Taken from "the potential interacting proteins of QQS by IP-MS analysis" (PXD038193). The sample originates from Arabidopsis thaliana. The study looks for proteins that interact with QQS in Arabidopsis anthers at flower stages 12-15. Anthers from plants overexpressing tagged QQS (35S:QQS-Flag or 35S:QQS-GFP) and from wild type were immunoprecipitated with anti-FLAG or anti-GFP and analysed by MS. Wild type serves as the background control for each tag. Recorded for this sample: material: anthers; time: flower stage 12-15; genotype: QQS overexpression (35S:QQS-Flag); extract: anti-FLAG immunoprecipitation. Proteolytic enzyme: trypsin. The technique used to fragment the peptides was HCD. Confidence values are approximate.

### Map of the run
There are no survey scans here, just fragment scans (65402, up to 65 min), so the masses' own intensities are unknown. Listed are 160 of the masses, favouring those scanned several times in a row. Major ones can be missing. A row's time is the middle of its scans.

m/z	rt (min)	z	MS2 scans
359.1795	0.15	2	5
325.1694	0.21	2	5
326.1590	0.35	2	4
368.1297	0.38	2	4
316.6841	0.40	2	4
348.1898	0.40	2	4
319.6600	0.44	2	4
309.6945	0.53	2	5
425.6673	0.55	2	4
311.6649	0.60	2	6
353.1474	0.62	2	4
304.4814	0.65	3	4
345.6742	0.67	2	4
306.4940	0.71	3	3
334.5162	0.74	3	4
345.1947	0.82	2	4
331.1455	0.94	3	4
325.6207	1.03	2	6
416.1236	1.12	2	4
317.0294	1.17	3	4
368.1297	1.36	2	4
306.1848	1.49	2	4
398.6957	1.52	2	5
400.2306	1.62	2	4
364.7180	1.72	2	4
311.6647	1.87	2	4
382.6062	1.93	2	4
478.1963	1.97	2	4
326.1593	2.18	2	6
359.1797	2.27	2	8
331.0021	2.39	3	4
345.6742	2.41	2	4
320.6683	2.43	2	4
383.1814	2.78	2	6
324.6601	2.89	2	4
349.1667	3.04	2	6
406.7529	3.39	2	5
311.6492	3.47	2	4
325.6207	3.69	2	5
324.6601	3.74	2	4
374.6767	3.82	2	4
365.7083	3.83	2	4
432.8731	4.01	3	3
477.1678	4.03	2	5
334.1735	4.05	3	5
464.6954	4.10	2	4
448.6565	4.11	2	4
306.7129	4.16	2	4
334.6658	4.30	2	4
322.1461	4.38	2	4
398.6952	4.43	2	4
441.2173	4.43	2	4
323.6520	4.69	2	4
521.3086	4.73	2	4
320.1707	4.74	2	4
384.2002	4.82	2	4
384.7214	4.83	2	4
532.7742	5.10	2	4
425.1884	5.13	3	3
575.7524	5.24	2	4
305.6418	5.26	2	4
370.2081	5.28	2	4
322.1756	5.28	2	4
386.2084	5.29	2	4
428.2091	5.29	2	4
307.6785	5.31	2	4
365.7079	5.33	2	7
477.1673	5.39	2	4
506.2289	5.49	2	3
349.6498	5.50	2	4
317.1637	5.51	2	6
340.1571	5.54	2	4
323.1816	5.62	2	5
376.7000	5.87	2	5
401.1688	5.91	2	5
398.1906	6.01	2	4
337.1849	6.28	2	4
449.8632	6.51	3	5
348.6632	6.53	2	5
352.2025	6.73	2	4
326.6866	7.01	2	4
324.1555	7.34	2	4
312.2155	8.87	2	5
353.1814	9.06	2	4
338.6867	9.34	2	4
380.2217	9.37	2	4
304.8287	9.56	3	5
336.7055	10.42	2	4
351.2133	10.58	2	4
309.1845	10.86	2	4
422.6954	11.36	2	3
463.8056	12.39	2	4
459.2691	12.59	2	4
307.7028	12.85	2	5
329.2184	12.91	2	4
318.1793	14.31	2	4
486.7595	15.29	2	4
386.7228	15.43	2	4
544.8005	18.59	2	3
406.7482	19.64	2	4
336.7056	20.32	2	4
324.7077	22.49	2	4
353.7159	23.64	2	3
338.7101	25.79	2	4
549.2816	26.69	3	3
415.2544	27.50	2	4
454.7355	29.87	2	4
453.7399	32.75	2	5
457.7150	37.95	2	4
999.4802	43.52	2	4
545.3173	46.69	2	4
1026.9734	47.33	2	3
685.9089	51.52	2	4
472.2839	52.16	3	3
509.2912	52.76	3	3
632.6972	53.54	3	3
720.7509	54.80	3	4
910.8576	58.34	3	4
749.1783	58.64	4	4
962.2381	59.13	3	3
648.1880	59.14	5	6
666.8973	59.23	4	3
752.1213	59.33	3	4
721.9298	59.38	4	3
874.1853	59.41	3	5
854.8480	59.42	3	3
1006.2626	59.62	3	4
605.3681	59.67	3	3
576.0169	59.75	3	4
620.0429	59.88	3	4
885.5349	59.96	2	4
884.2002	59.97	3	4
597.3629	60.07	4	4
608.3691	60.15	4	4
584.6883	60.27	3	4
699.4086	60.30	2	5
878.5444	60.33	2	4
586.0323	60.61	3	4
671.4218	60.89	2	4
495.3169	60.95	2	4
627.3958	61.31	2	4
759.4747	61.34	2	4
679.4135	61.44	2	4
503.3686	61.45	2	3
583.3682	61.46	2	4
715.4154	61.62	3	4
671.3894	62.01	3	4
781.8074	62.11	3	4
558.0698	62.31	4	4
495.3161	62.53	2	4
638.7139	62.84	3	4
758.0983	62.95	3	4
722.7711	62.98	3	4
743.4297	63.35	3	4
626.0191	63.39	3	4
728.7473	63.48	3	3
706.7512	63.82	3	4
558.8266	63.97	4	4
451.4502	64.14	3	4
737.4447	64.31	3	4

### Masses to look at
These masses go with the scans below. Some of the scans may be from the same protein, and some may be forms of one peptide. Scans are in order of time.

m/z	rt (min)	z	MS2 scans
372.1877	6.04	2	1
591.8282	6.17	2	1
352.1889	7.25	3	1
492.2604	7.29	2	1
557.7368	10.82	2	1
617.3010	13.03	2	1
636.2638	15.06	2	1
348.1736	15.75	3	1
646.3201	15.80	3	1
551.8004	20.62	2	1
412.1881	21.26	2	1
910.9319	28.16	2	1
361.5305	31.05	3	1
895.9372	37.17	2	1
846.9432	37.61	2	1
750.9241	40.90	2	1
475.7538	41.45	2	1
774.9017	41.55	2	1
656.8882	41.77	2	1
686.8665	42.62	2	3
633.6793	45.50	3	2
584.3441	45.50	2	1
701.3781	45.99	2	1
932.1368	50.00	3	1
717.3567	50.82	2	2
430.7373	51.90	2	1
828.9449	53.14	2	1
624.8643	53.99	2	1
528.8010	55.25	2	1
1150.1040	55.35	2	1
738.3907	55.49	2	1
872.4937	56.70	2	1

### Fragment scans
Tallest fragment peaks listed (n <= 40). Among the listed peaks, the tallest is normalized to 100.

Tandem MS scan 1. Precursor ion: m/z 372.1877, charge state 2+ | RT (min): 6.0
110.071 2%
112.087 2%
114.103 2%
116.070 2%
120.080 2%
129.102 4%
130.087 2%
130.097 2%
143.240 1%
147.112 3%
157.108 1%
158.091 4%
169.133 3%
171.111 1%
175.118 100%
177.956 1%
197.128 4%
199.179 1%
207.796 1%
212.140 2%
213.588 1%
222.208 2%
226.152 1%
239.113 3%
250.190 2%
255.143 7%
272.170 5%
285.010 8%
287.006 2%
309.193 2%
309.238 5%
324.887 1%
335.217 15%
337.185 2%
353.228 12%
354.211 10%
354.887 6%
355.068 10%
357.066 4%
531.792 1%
Potential peptides: unknown

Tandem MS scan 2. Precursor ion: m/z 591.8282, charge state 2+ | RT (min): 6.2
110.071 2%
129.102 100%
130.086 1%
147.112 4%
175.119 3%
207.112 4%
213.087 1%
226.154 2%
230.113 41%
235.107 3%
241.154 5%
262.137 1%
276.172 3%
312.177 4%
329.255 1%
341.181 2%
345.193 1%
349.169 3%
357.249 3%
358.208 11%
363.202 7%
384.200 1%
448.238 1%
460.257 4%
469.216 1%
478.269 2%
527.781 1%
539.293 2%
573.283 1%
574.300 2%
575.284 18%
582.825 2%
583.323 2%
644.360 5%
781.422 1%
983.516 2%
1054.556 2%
Potential peptides:
1. KATTHPVVSDK: fairly high, 90%
From: Protein DJ-1 homolog A (DJ1A, Q9FPF0)
Labelled peaks: imm. H at 110.071 | y1-H2O at 129.102 | y1-NH3 at 130.086 | y1 at 147.112 | y2 at 262.137 | y3 at 349.169 | y4 at 448.238 | y10++ at 527.781 | b5 at 539.293 | prec-H2O++ at 582.825 | prec-NH3++ at 583.323 | y6 at 644.360 | y7 at 781.422 | y9 at 983.516 | y10 at 1054.556

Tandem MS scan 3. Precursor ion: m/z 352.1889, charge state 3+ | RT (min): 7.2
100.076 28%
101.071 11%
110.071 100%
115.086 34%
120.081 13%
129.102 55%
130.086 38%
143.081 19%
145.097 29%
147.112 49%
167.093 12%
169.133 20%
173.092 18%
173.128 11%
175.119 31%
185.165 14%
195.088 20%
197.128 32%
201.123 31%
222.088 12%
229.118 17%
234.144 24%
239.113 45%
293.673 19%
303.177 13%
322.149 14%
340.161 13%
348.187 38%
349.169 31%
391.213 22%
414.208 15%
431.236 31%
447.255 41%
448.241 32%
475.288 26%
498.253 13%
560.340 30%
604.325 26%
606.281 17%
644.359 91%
Against scan 2, this peptide measures about 128.10 Da lighter. Shared peaks include scan 2's y1, y3, y4 and y6.
Potential peptides:
1. ATTHPVVSDK: high, 99%
From: Protein DJ-1 homolog A (DJ1A, Q9FPF0)
Labelled peaks: imm. H at 110.071 | y1-H2O at 129.102 | y1-NH3 at 130.086 | a2 at 145.097 | y1 at 147.112 | b2 at 173.092 | int TTH-H2O at 322.149 | int TTH at 340.161 | y3 at 349.169 | y7++ at 391.213 | y4 at 448.241 | int PVVSD at 498.253 | y6 at 644.359

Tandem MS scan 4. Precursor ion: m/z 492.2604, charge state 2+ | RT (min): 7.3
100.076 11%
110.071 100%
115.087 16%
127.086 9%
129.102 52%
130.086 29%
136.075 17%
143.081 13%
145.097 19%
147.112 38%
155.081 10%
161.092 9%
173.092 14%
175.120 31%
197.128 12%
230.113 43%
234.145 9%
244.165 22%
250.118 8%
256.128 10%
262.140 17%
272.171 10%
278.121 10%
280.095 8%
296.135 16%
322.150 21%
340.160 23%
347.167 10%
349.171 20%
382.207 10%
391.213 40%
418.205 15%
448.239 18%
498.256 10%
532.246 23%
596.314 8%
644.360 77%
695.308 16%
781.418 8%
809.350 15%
Relative to scan 3, this peptide measures about 71.04 Da lighter. Shared peaks include that scan's y1, y3, y4, y6 and y7++.
Potential peptides:
1. TTHPVVSDK: high, 99%
From: Protein DJ-1 homolog A (DJ1A, Q9FPF0)
Labelled peaks: imm. H at 110.071 | y1-H2O at 129.102 | y1-NH3 at 130.086 | y1 at 147.112 | int PV at 197.128 | y2 at 262.140 | b3-H2O at 322.150 | b3 at 340.160 | y3 at 349.171 | y7-H2O++ at 382.207 | y7++ at 391.213 | y4 at 448.239 | int PVVSD at 498.256 | y6 at 644.360 | y7 at 781.418

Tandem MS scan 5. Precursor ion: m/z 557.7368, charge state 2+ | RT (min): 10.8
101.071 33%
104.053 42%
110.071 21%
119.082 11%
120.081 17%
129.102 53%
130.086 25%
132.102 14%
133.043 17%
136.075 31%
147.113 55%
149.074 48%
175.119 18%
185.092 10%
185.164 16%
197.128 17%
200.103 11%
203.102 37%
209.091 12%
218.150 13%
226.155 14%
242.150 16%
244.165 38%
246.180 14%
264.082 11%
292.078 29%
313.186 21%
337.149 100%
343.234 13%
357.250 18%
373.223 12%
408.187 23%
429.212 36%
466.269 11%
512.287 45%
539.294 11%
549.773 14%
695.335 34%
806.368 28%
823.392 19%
Potential peptides:
1. MC(cam)QGGDFTAK: high, 99%
From: Peptidyl-prolyl cis-trans isomerase CYP18-4 (CYP18-4, Q42406)
Labelled peaks: imm. Q at 101.071 | imm. M at 104.053 | imm. F at 120.081 | y1-H2O at 129.102 | y1-NH3 at 130.086 | imm. C(cam) at 133.043 | y1 at 147.113 | y2 at 218.150 | a2 at 264.082 | b2 at 292.078 | y4 at 466.269 | y7 at 695.335 | y8-NH3 at 806.368 | y8 at 823.392

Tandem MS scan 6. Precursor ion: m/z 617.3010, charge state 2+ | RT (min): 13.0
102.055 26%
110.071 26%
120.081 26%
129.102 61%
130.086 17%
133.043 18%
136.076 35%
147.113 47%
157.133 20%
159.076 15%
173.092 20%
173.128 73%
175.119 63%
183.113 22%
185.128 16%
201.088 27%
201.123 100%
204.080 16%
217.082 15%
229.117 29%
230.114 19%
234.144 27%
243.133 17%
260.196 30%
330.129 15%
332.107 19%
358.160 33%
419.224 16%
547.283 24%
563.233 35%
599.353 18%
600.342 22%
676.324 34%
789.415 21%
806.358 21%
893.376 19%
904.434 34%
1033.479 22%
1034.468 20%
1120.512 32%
Potential peptides:
1. LSEDLEQNASK: high, 99%
From: Protein INVOLVED IN DE NOVO 2 (IDN2, Q8VZ79)
Labelled peaks: imm. E at 102.055 | y1-H2O at 129.102 | y1-NH3 at 130.086 | y1 at 147.113 | int AS at 159.076 | a2 at 173.128 | b2-H2O at 183.113 | b2 at 201.123 | int SE at 217.082 | int DL at 229.117 | y2 at 234.144 | int LE at 243.133 | int SED at 332.107 | int EDL at 358.160 | y4 at 419.224 | y5 at 547.283 | y6 at 676.324 | y7 at 789.415 | y8 at 904.434 | y9 at 1033.479 | y10 at 1120.512

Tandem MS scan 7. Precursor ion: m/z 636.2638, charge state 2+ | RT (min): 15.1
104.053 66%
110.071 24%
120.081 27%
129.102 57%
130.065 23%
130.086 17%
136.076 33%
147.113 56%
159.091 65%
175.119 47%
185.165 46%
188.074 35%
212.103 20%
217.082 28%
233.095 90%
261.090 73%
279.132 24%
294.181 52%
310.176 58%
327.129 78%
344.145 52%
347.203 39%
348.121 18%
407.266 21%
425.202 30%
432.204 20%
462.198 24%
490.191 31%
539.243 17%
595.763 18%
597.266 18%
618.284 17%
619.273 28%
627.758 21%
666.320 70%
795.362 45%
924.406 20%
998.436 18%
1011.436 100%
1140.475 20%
Potential peptides:
1. MESEEGFDATR: high, 99%
From: Protein transport protein SEC23 E (SEC23E, Q9LUG1)
Labelled peaks: imm. M at 104.053 | imm. F at 120.081 | y1 at 175.119 | int ES at 217.082 | a2 at 233.095 | b2 at 261.090 | y3 at 347.203 | b3 at 348.121 | y6 at 666.320 | y7 at 795.362 | y8 at 924.406 | y9 at 1011.436 | y10 at 1140.475

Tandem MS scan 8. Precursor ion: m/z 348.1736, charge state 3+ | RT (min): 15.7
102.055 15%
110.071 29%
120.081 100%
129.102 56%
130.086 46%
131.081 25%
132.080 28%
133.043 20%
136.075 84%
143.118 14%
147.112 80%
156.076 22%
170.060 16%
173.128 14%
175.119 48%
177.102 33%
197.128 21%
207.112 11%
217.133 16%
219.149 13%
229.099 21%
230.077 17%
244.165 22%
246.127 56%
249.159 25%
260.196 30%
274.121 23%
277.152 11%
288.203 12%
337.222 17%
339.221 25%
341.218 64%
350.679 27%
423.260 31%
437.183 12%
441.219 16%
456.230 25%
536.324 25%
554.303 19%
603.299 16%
Potential peptides:
1. DNIPFSHGR: high, 99%
From: Lectin-like protein At1g53070 (At1g53070, Q9LNN2)
Labelled peaks: imm. H at 110.071 | imm. F at 120.081 | y1 at 175.119 | b2 at 230.077 | y6++ at 350.679 | y4 at 456.230 | y5 at 603.299

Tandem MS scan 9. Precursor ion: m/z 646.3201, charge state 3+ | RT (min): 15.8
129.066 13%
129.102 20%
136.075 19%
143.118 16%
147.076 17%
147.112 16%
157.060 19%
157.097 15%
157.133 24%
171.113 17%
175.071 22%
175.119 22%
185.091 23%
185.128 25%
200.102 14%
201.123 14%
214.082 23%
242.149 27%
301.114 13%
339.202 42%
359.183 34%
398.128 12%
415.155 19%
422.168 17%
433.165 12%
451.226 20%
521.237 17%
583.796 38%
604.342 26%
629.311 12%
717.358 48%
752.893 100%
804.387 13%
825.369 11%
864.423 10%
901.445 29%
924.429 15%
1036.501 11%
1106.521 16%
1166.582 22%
Potential peptides:
1. SSGSNPP(ox)KPPAPSPVVC(cam)DK: very low, 35%
2. SSGSNP(ox)PKPPAPSPVVC(cam)DK: very low, 35%
From: Probable cysteine protease RD21C (RD21C, Q9LT78), if the peptide is right
Labelled peaks, taking the likeliest candidate: y1-H2O at 129.102 | a2 at 147.076 | y1 at 147.112 | b2-H2O at 157.060 | int PS-CO at 157.097 | b2 at 175.071 | int PS at 185.091 | b3-H2O at 214.082 | int P(ox)K at 242.149 | b4-H2O at 301.114 | int PP(ox)K at 339.202 | y6++ at 359.183 | b5-H2O at 415.155 | y3 at 422.168 | b5 at 433.165 | y8++ at 451.226 | y4 at 521.237 | y11++ at 583.796 | int PP(ox)KPPA at 604.342 | y6 at 717.358 | y14++ at 752.893 | y7 at 804.387 | y8 at 901.445 | b11 at 1036.501 | y11 at 1166.582

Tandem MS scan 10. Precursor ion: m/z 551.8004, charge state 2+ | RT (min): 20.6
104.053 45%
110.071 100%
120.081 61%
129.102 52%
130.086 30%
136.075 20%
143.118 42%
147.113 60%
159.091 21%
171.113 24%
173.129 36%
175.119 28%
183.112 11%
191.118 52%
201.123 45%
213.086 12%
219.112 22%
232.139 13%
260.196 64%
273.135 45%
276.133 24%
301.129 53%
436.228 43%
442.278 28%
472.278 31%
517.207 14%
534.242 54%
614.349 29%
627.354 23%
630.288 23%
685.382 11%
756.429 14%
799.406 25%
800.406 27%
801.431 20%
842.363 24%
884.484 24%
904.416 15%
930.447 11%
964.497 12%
Potential peptides:
1. AFGAAAPEIQK: high, 98%
From: Germin-like protein subfamily 2 member 3 (GLP8, P93000)
Labelled peaks: imm. F at 120.081 | y1-H2O at 129.102 | y1-NH3 at 130.086 | y1 at 147.113 | a2 at 191.118 | b2 at 219.112 | b3 at 276.133 | y5 at 614.349 | y6 at 685.382 | y7 at 756.429 | y9 at 884.484
Looks chimeric with: HYSELPDIK (2+), giving y2 at 260.196 | b2 at 301.129 | y4 at 472.278 | b4 at 517.207 | b5 at 630.288 | y7 at 801.431 | b7 at 842.363 | y8 at 964.497

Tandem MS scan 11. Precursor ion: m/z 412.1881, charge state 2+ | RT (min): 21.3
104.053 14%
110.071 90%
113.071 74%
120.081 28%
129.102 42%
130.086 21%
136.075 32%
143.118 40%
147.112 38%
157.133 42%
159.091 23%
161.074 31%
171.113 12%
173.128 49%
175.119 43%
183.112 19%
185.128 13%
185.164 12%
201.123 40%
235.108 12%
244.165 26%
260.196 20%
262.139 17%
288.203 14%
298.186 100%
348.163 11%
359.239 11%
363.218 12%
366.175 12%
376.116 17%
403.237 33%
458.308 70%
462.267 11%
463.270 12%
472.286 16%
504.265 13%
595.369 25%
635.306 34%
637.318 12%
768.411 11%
Potential peptides:
1. GMMDELK: fairly high, 90%
From: Signal recognition particle subunit SRP54, chloroplastic (FFC, P37107)
Labelled peaks: imm. M at 104.053 | y1-H2O at 129.102 | y1-NH3 at 130.086 | y1 at 147.112 | a2 at 161.074 | y2 at 260.196 | y4 at 504.265 | y5 at 635.306

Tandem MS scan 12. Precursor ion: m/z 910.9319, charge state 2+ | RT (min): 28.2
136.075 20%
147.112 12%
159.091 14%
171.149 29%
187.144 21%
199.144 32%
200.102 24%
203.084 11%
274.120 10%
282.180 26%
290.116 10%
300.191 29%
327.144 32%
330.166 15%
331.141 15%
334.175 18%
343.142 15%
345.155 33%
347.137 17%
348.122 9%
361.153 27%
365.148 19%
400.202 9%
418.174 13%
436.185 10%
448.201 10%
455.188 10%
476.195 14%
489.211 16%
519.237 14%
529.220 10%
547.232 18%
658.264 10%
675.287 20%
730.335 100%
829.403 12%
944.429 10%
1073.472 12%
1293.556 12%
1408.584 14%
Potential peptides:
1. VVTIDGYEDVPQNDEK: high, 99%
From: Probable cysteine protease RD21C (RD21C, Q9LT78)
Labelled peaks: imm. Y at 136.075 | y1 at 147.112 | a2 at 171.149 | b2 at 199.144 | b3-H2O at 282.180 | b3 at 300.191 | int TID at 330.166 | int PQND at 455.188 | y6 at 730.335 | y7 at 829.403 | y8 at 944.429 | y9 at 1073.472 | y11 at 1293.556 | y12 at 1408.584

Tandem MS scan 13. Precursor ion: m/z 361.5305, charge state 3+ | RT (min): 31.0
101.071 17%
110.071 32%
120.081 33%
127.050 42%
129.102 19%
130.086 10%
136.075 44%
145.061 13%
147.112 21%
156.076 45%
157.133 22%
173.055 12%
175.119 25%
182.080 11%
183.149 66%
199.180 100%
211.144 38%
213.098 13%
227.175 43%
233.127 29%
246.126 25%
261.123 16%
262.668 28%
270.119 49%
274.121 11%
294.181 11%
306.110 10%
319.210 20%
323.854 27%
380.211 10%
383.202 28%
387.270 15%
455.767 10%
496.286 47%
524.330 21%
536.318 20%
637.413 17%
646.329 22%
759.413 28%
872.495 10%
Potential peptides:
1. GDC(cam)LLHLVR: high, 99%
From: Brefeldin A-inhibited guanine nucleotide-exchange protein 1 (BIG1, F4JSZ5)
Labelled peaks: imm. H at 110.071 | a2 at 145.061 | b2 at 173.055 | y1 at 175.119 | y4++ at 262.668 | y5++ at 319.210 | y3 at 387.270 | y7++ at 455.767 | y4 at 524.330 | y5 at 637.413

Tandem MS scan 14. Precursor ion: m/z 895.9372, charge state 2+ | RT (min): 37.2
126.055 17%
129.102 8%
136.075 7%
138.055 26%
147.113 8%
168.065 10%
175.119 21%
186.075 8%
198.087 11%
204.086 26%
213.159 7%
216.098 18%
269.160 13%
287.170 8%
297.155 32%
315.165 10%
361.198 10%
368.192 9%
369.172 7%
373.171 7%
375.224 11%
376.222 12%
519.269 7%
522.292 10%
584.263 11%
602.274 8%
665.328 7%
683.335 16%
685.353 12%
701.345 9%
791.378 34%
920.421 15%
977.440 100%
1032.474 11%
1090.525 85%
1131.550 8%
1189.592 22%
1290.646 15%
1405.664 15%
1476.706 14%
Potential peptides:
1. GASVADTVIGEGNTSAWR: high, 99%
From: Protein transport protein SEC23 E (SEC23E, Q9LUG1)
Labelled peaks: y1 at 175.119 | b3-H2O at 198.087 | int VI at 213.159 | b3 at 216.098 | a4 at 287.170 | b4-H2O at 297.155 | b4 at 315.165 | y2 at 361.198 | b5-H2O at 368.192 | int SVAD at 373.171 | y4 at 519.269 | b7-H2O at 584.263 | b7 at 602.274 | b8-H2O at 683.335 | b8 at 701.345 | y7 at 791.378 | y8 at 920.421 | y9 at 977.440 | y10 at 1090.525 | y11 at 1189.592 | y12 at 1290.646 | y13 at 1405.664 | y14 at 1476.706

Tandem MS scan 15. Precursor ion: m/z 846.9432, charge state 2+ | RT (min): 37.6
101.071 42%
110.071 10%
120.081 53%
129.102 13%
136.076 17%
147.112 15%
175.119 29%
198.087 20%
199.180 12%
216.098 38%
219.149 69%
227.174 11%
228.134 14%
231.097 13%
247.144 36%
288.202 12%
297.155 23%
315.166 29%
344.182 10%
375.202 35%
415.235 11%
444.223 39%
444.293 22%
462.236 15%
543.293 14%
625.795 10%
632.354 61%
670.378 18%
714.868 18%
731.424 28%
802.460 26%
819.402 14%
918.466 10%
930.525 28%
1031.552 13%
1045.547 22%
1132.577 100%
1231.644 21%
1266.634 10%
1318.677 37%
Potential peptides:
1. FVQSVSDQAVGMGVIR: high, 99%
From: Signal recognition particle subunit SRP54, chloroplastic (FFC, P37107)
Labelled peaks: imm. Q at 101.071 | imm. F at 120.081 | y1 at 175.119 | int QS-H2O at 198.087 | int QS at 216.098 | a2 at 219.149 | int VQ at 228.134 | b2 at 247.144 | y2 at 288.202 | int VQS-H2O at 297.155 | int VQS at 315.166 | b3 at 375.202 | b4-H2O at 444.223 | y4 at 444.293 | b4 at 462.236 | b5-H2O at 543.293 | y6 at 632.354 | y14-H2O++ at 714.868 | y7 at 731.424 | y8 at 802.460 | y9 at 930.525 | y10 at 1045.547 | y11 at 1132.577 | y12 at 1231.644 | y13 at 1318.677

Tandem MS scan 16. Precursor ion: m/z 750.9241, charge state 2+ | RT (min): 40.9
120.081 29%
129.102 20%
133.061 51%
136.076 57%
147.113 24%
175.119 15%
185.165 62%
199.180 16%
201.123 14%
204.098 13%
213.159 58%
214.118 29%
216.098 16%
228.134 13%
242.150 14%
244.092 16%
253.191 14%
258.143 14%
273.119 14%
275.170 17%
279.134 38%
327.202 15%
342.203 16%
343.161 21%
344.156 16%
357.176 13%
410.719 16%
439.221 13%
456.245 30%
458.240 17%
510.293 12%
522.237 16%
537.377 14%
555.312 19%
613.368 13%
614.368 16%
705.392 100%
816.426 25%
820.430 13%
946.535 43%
Potential peptides:
1. VLENVLQPSFVQK: high, 99%
From: Brefeldin A-inhibited guanine nucleotide-exchange protein 1 (BIG1, F4JSZ5)
Labelled peaks: imm. F at 120.081 | y1-H2O at 129.102 | y1 at 147.113 | a2 at 185.165 | b2 at 213.159 | int NV at 214.118 | int EN-CO at 216.098 | int VQ at 228.134 | int LQ at 242.150 | int EN at 244.092 | y2-NH3 at 258.143 | y2 at 275.170 | int NVL at 327.202 | b3 at 342.203 | int ENV at 343.161 | int LEN at 357.176 | b4-NH3 at 439.221 | b4 at 456.245 | b5 at 555.312 | y6 at 705.392 | y7-NH3 at 816.426 | y8 at 946.535

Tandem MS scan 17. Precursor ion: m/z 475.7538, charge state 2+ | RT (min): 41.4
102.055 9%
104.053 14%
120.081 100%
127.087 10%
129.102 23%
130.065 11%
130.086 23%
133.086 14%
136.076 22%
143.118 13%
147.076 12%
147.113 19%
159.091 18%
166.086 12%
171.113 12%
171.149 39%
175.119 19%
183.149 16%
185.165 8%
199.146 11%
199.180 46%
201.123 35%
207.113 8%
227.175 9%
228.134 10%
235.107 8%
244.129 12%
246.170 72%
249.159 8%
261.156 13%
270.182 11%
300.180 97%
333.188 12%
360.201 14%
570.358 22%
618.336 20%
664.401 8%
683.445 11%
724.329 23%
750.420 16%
Potential peptides:
1. LIEDFWK: fairly high, 90%
From: Protein kinase domain-containing protein (At5g57610, A0A178UE09)
Labelled peaks: imm. E at 102.055 | imm. F at 120.081 | y1-H2O at 129.102 | y1-NH3 at 130.086 | y1 at 147.113 | imm. W at 159.091 | a2 at 199.180 | b2 at 227.175 | y2 at 333.188 | y5 at 724.329

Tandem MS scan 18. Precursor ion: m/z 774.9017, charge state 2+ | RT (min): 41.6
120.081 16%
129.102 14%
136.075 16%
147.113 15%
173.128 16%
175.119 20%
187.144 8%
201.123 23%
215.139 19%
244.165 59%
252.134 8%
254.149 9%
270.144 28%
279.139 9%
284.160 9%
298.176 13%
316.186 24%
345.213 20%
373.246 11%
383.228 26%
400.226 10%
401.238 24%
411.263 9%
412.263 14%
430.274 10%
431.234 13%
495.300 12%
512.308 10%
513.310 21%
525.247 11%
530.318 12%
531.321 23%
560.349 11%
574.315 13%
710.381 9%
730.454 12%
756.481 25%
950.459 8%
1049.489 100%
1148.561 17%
Potential peptides:
1. VTSIVPVSEFAEDR: fairly high, 90%
From: DNA gyrase subunit A, chloroplastic/mitochondrial (GYRA, Q9CAF6)
Labelled peaks: imm. F at 120.081 | a2 at 173.128 | y1 at 175.119 | b2 at 201.123 | b3-H2O at 270.144 | int PVS at 284.160 | a4 at 373.246 | b4-H2O at 383.228 | b4 at 401.238 | y9++ at 525.247 | y9 at 1049.489 | y10 at 1148.561

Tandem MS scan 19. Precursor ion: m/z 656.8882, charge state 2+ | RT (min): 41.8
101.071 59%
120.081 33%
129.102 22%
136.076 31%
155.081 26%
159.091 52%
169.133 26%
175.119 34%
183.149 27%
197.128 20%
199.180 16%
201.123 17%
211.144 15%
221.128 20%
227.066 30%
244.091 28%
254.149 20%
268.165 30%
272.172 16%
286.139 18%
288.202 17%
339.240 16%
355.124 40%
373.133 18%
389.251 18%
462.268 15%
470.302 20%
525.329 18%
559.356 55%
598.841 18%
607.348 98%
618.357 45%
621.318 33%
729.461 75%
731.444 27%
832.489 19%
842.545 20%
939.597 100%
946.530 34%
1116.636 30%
Potential peptides:
1. VPGLNTLGVSISR: fairly high, 90%
From: Germin-like protein subfamily 2 member 3 (GLP8, P93000)
Labelled peaks: a2 at 169.133 | y1 at 175.119 | b2 at 197.128 | b3 at 254.149 | int PGL at 268.165 | y4 at 462.268 | y12-NH3++ at 598.841 | y12++ at 607.348 | y6 at 618.357 | y7 at 731.444 | y8 at 832.489 | y9 at 946.530 | y11 at 1116.636
Looks chimeric with: EDQPLGIAVTLR (2+), giving y2 at 288.202 | b3 at 373.133 | y3 at 389.251 | y5 at 559.356 | y7 at 729.461 | y8 at 842.545 | y9 at 939.597

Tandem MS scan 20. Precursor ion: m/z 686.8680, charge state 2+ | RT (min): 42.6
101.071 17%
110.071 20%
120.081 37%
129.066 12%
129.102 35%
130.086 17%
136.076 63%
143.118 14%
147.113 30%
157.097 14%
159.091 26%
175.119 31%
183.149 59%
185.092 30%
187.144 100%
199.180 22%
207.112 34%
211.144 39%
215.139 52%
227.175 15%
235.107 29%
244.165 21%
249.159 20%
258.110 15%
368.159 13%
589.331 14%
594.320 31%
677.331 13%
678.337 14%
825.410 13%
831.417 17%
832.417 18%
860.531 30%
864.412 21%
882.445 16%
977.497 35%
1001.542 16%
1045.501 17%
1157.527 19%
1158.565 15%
Potential peptides:
1. GGAPILC(cam)IEDVTK: fairly high, 85%
2. TLLYGGIYGYPR: very low, 10%
From: Cysteine protease ATG4b (ATG4B, Q9M1Y0)
Labelled peaks, taking the likeliest candidate: y1-H2O at 129.102 | y1-NH3 at 130.086 | y1 at 147.113 | y10++ at 594.320 | prec-NH3++ at 678.337 | y7 at 864.412 | y8 at 977.497

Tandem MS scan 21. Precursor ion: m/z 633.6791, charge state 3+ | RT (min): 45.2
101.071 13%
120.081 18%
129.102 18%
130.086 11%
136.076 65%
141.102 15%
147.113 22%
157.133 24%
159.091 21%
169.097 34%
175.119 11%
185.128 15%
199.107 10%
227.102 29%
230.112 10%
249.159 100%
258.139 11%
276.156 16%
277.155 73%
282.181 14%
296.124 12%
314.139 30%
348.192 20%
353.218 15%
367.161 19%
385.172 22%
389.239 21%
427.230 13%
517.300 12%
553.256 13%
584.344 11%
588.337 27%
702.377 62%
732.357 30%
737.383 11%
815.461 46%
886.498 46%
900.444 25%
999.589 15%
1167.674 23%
Potential peptides:
1. LYAPESAPALALNAQIEK: high, 99%
From: Photosystem I reaction center subunit III, chloroplastic (PSAF, Q9SHE8)
Labelled peaks: imm. Q at 101.071 | y1-H2O at 129.102 | y1-NH3 at 130.086 | imm. Y at 136.076 | int AP-CO at 141.102 | y1 at 147.113 | int AL-CO at 157.133 | int AP at 169.097 | int AL at 185.128 | int PE-CO at 199.107 | int PE at 227.102 | a2 at 249.159 | y2 at 276.156 | b2 at 277.155 | int PAL at 282.181 | b3 at 348.192 | int APAL at 353.218 | int APES at 385.172 | y3 at 389.239 | b4-H2O at 427.230 | y4 at 517.300 | y11++ at 584.344 | y5 at 588.337 | y6 at 702.377 | b7 at 732.357 | y7 at 815.461 | y8 at 886.498 | b9 at 900.444 | y9 at 999.589 | y11 at 1167.674

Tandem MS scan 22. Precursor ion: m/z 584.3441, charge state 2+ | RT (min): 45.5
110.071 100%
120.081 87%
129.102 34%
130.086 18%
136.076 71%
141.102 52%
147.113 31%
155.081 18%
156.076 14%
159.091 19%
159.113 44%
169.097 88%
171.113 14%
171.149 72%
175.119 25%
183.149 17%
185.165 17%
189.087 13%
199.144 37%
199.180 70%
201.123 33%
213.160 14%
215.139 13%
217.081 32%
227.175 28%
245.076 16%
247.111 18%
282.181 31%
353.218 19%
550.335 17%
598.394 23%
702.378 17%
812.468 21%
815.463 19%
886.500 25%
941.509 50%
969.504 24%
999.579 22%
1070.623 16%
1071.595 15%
Against scan 21, the neutral mass is about 731.34 Da lighter. The peaks in common include scan 21's y1, y6, y7, y8 and y9. Moved by the same mass: that scan's b9 to 169.097 (b2 here).
Potential peptides:
1. PALALNAQIEK: fairly high, 90%
From: Photosystem I reaction center subunit III, chloroplastic (PSAF, Q9SHE8)
Labelled peaks: y1-H2O at 129.102 | y1-NH3 at 130.086 | a2 at 141.102 | y1 at 147.113 | b2 at 169.097 | b3 at 282.181 | b4 at 353.218 | y6 at 702.378 | y7 at 815.463 | y8 at 886.500 | y9 at 999.579 | y10 at 1070.623

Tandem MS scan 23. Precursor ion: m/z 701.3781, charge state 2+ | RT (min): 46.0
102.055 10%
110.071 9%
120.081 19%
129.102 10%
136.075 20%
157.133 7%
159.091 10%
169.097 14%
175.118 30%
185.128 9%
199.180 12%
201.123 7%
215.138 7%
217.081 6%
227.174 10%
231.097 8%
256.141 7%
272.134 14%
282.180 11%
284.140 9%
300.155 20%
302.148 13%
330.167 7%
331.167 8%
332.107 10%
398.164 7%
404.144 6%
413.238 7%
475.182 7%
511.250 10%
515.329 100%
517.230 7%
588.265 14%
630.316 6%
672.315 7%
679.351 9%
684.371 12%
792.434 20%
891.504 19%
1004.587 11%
Potential peptides:
1. GGDPALVLNNLYR: fairly high, 90%
From: DNA gyrase subunit A, chloroplastic/mitochondrial (GYRA, Q9CAF6)
Labelled peaks: imm. Y at 136.075 | y1 at 175.118 | int PAL at 282.180 | b5 at 398.164 | b6 at 511.250 | y5 at 679.351 | y6 at 792.434 | y7 at 891.504 | y8 at 1004.587

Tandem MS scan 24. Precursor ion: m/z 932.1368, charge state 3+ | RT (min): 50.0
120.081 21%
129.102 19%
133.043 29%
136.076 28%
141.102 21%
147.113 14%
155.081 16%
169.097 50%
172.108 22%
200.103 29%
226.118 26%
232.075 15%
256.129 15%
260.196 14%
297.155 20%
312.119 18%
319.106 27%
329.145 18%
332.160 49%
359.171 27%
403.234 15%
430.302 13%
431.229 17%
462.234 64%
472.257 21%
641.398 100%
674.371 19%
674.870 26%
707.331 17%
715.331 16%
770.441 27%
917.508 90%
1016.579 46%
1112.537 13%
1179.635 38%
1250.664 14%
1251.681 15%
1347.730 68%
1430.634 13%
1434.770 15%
Potential peptides:
1. QAEANKPYGGIC(cam)ASPAYVFEPNGLLK: high, 99%
From: Protein DJ-1 homolog A (DJ1A, Q9FPF0)
Labelled peaks: imm. F at 120.081 | y1-H2O at 129.102 | imm. C(cam) at 133.043 | imm. Y at 136.076 | int PA-CO at 141.102 | y1 at 147.113 | int PA at 169.097 | a2 at 172.108 | b2 at 200.103 | int C(cam)A at 232.075 | int ASP at 256.129 | y2 at 260.196 | b3-NH3 at 312.119 | int C(cam)AS at 319.106 | b3 at 329.145 | int PAY at 332.160 | y4 at 430.302 | int PAYV at 431.229 | y6 at 641.398 | y12++ at 674.371 | y12++ isotope at 674.870 | b14-H2O++ at 715.331 | y7 at 770.441 | y8 at 917.508 | y9 at 1016.579 | b11-NH3 at 1112.537 | y10 at 1179.635 | y12 at 1347.730 | b14-NH3 at 1430.634 | y13 at 1434.770

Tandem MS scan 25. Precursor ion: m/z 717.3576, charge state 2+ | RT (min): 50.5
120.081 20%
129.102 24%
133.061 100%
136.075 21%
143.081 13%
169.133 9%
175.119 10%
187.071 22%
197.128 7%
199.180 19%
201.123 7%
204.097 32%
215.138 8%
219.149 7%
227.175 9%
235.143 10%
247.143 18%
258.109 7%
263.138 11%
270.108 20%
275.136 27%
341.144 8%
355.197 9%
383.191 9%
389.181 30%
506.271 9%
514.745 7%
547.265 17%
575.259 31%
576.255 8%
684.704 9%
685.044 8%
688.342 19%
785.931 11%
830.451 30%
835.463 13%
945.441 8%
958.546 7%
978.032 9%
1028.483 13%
Potential peptides: unidentified

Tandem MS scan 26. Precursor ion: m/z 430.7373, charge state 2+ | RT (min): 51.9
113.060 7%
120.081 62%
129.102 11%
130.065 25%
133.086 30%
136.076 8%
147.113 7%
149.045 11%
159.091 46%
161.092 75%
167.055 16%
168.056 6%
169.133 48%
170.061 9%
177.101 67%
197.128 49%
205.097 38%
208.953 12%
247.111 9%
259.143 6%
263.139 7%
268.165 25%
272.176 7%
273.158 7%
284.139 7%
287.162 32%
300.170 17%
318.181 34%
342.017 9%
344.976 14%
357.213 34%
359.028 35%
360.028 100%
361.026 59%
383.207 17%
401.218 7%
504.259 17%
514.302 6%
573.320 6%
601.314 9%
Potential peptides:
1. GFIWPVAA: fairly high, 95%
From: Photosystem I reaction center subunit III, chloroplastic (PSAF, Q9SHE8)
Labelled peaks: imm. F at 120.081 | imm. W at 159.091 | y2 at 161.092 | int PV-CO at 169.133 | a2 at 177.101 | int PV at 197.128 | b2 at 205.097 | int PVA at 268.165 | int WP at 284.139 | b3-H2O at 300.170 | b3 at 318.181 | y4 at 357.213 | int WPV at 383.207 | b4 at 504.259 | a5 at 573.320 | b5 at 601.314

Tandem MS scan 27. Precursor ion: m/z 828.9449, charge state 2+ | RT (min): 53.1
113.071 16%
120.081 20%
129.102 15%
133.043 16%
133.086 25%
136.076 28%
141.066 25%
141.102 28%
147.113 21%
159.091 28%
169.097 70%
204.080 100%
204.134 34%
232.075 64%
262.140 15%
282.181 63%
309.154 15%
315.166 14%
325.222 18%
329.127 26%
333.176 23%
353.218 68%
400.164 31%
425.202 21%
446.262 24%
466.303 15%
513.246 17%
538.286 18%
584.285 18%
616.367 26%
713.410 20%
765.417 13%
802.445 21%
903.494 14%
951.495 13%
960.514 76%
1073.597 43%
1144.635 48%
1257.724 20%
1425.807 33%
Potential peptides:
1. C(cam)APALALGTWGLLEGK: high, 99%
From: Protein DJ-1 homolog A (DJ1A, Q9FPF0)
Labelled peaks: y1-H2O at 129.102 | a1 at 133.043 | int AP-CO at 141.102 | y1 at 147.113 | imm. W at 159.091 | int AP at 169.097 | a2 at 204.080 | y2 at 204.134 | b2 at 232.075 | int PAL at 282.181 | y3-H2O at 315.166 | b3 at 329.127 | y3 at 333.176 | int APAL at 353.218 | b4 at 400.164 | y4 at 446.262 | int PALAL at 466.303 | b5 at 513.246 | b6 at 584.285 | y6 at 616.367 | y14++ at 713.410 | y7 at 802.445 | y8 at 903.494 | y9 at 960.514 | y10 at 1073.597 | y11 at 1144.635 | y12 at 1257.724 | y14 at 1425.807

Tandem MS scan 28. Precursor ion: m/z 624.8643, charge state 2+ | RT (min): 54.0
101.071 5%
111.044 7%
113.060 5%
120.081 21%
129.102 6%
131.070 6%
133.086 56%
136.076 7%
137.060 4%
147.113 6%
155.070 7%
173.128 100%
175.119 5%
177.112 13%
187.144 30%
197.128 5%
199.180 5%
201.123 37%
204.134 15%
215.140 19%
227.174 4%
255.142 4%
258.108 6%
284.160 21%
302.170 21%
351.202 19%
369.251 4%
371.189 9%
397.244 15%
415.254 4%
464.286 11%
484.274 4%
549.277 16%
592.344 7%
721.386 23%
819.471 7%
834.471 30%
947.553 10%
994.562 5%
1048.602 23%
Potential peptides:
1. SITLIEQLFGK: high, 99%
From: Protein DJ-1 homolog A (DJ1A, Q9FPF0)
Labelled peaks: imm. Q at 101.071 | imm. F at 120.081 | y1-H2O at 129.102 | y1 at 147.113 | a2 at 173.128 | int IT-CO at 187.144 | int IT-H2O at 197.128 | int LI-CO at 199.180 | b2 at 201.123 | y2 at 204.134 | int IT at 215.140 | int LI at 227.174 | int EQ at 258.108 | b3-H2O at 284.160 | b3 at 302.170 | y3 at 351.202 | int IEQ at 371.189 | b4-H2O at 397.244 | b4 at 415.254 | y4 at 464.286 | int LIEQ at 484.274 | y5 at 592.344 | y6 at 721.386 | y7 at 834.471 | y8 at 947.553 | y9 at 1048.602

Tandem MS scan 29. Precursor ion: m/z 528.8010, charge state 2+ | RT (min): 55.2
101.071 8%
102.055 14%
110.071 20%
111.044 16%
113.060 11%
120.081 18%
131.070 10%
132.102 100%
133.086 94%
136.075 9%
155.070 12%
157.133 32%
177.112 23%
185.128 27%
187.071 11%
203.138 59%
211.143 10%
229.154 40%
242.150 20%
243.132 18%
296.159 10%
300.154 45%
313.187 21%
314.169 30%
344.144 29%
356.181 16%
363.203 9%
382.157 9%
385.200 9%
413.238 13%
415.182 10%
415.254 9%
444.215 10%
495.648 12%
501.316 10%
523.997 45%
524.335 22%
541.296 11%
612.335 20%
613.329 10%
Potential peptides:
1. ADILQALEAI: high, 99%
From: Cystathionine gamma-synthase 1, chloroplastic (CGS1, P55217)
Labelled peaks: imm. Q at 101.071 | imm. E at 102.055 | y1 at 132.102 | y2-H2O at 185.128 | b2 at 187.071 | y2 at 203.138 | b3 at 300.154 | int LQA at 313.187 | y3-H2O at 314.169 | b4 at 413.238 | b5 at 541.296 | b6 at 612.335

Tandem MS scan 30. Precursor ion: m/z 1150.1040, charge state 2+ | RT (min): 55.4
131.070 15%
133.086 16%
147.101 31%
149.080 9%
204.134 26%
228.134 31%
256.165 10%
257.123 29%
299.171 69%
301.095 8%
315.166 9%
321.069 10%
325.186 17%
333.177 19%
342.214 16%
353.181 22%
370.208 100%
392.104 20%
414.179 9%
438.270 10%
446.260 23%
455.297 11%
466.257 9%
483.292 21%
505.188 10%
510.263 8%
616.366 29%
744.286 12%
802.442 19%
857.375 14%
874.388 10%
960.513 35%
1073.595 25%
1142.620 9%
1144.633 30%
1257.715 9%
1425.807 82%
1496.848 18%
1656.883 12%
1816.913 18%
Relative to scan 27, this peptide measures about 642.32 Da heavier. Recurring here: scan 27's y4, y6, y7, y9, y10, y11, y12 and y14. Moved by the same mass: scan 27's b2 to 874.388 (b8 here).
Potential peptides:
1. LNAAIC(cam)C(cam)APALALGTWGLLEGK: high, 99%
From: Protein DJ-1 homolog A (DJ1A, Q9FPF0)
Labelled peaks: y2 at 204.134 | b2 at 228.134 | int AAI at 256.165 | int NAA at 257.123 | b3 at 299.171 | y3-H2O at 315.166 | int C(cam)C(cam) at 321.069 | y3 at 333.177 | a4 at 342.214 | b4-NH3 at 353.181 | b4 at 370.208 | int C(cam)C(cam)A at 392.104 | y4 at 446.260 | a5 at 455.297 | b5 at 483.292 | int AIC(cam)C(cam) at 505.188 | y6 at 616.366 | y7 at 802.442 | b8 at 874.388 | y9 at 960.513 | y10 at 1073.595 | y11 at 1144.633 | y12 at 1257.715 | y14 at 1425.807 | y15 at 1496.848 | y16 at 1656.883 | y17 at 1816.913

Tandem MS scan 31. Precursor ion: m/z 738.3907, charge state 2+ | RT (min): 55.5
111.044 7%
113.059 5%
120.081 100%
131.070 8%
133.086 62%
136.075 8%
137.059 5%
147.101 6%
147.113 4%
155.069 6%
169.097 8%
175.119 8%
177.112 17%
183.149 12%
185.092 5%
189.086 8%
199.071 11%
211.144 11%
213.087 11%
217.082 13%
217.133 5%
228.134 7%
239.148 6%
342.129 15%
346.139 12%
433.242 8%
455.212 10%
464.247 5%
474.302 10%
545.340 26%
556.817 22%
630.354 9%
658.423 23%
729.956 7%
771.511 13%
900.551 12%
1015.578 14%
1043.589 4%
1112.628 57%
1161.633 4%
Potential peptides:
1. DTFPDELLASVLR: high, 99%
From: 3-ketoacyl-CoA thiolase 1, peroxisomal (KAT1, Q8LF48)
Labelled peaks: imm. F at 120.081 | y1 at 175.119 | int PD-CO at 185.092 | a2 at 189.086 | b2-H2O at 199.071 | int PD at 213.087 | b2 at 217.082 | int PDE at 342.129 | b3-H2O at 346.139 | int PDEL at 455.212 | y4 at 474.302 | y5 at 545.340 | y10++ at 556.817 | y11++ at 630.354 | y6 at 658.423 | y7 at 771.511 | y8 at 900.551 | y9 at 1015.578 | y10 at 1112.628

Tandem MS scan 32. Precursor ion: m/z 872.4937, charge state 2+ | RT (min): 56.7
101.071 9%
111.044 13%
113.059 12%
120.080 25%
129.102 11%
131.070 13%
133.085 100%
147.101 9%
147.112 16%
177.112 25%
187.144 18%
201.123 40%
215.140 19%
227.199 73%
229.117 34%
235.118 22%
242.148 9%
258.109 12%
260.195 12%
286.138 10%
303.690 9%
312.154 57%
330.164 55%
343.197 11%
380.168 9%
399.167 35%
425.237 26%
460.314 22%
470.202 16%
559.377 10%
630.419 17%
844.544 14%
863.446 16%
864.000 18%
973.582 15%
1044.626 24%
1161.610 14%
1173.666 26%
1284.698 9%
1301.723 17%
Potential peptides:
1. DITLQEAETIAVSILK: low, 50%
2. DLTLQEAETIAVSILK: low, 50%
From: Proteasome subunit alpha type-5-B (PAE2, Q42134)
Labelled peaks, taking the likeliest candidate: imm. Q at 101.071 | y1-H2O at 129.102 | y1 at 147.112 | int IT-CO at 187.144 | a2 at 201.123 | int IT at 215.140 | b2 at 229.117 | int LQ at 242.148 | int QE at 258.109 | y2 at 260.195 | b3-H2O at 312.154 | b3 at 330.164 | int TLQ at 343.197 | b4-H2O at 425.237 | y4 at 460.314 | y5 at 559.377 | y6 at 630.419 | y8 at 844.544 | y9 at 973.582 | y10 at 1044.626 | y11 at 1173.666 | y12-NH3 at 1284.698 | y12 at 1301.723

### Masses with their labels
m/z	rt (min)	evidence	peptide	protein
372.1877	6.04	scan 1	unassigned	-
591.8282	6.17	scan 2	KATTHPVVSDK	DJ1A
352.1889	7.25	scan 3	ATTHPVVSDK	DJ1A
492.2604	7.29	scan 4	TTHPVVSDK	DJ1A
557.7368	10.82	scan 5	MC(cam)QGGDFTAK	CYP18-4
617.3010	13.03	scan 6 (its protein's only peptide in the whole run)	LSEDLEQNASK	IDN2 (rests on one peptide)
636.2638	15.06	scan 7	MESEEGFDATR	SEC23E
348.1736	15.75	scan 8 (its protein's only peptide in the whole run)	DNIPFSHGR	At1g53070 (rests on one peptide)
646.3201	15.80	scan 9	SSGSNPP(ox)KPPAPSPVVC(cam)DK (only a guess)	RD21C, if the peptide is right
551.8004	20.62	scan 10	AFGAAAPEIQK	GLP8
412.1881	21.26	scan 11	GMMDELK	FFC
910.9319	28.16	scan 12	VVTIDGYEDVPQNDEK	RD21C
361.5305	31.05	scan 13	GDC(cam)LLHLVR	BIG1
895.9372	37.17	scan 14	GASVADTVIGEGNTSAWR	SEC23E
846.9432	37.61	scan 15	FVQSVSDQAVGMGVIR	FFC
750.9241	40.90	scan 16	VLENVLQPSFVQK	BIG1
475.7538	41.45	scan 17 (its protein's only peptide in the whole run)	LIEDFWK	Protein kinase domain-containing protein (A0A178UE09) (rests on one peptide)
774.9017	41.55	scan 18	VTSIVPVSEFAEDR	GYRA
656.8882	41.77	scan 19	VPGLNTLGVSISR	GLP8
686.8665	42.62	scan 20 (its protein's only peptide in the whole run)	GGAPILC(cam)IEDVTK	ATG4B (rests on one peptide)
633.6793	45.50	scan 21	LYAPESAPALALNAQIEK	PSAF
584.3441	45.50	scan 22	PALALNAQIEK	PSAF
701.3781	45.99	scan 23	GGDPALVLNNLYR	GYRA
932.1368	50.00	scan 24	QAEANKPYGGIC(cam)ASPAYVFEPNGLLK	DJ1A
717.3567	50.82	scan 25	unassigned	-
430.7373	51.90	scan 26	GFIWPVAA	PSAF
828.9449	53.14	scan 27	C(cam)APALALGTWGLLEGK	DJ1A
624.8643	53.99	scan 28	SITLIEQLFGK	DJ1A
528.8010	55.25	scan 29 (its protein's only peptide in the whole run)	ADILQALEAI	CGS1 (rests on one peptide)
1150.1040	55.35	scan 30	LNAAIC(cam)C(cam)APALALGTWGLLEGK	DJ1A
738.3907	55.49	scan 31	DTFPDELLASVLR	KAT1
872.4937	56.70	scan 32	DITLQEAETIAVSILK (I or L uncertain)	PAE2

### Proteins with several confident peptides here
- Scans 2, 3, 4, 24, 27, 28 and 30: 7 peptides of Protein DJ-1 homolog A (DJ1A, Q9FPF0). These scans cover residues 102-123, 166-176, 302-327 and 330-340 of its 392 residues.
- Scans 7 and 14: 2 peptides of Protein transport protein SEC23 E (SEC23E, Q9LUG1). These scans cover residues 432-449 and 537-547 of its 765 residues.
- Scans 10 and 19: 2 peptides of Germin-like protein subfamily 2 member 3 (GLP8, P93000). These scans cover residues 85-97 and 200-210 of its 219 residues.
- Scans 11 and 15: 2 peptides of Signal recognition particle subunit SRP54, chloroplastic (FFC, P37107). These scans cover residues 127-142 and 275-281 of its 564 residues.
- Scans 13 and 16: 2 peptides of Brefeldin A-inhibited guanine nucleotide-exchange protein 1 (BIG1, F4JSZ5). These scans cover residues 155-163 and 385-397 of its 1687 residues.
- Scans 18 and 23: 2 peptides of DNA gyrase subunit A, chloroplastic/mitochondrial (GYRA, Q9CAF6). These scans cover residues 405-417 and 693-706 of its 950 residues.
- Scans 21, 22 and 26: 3 peptides of Photosystem I reaction center subunit III, chloroplastic (PSAF, Q9SHE8). These scans cover residues 98-115 and 200-207 of its 221 residues.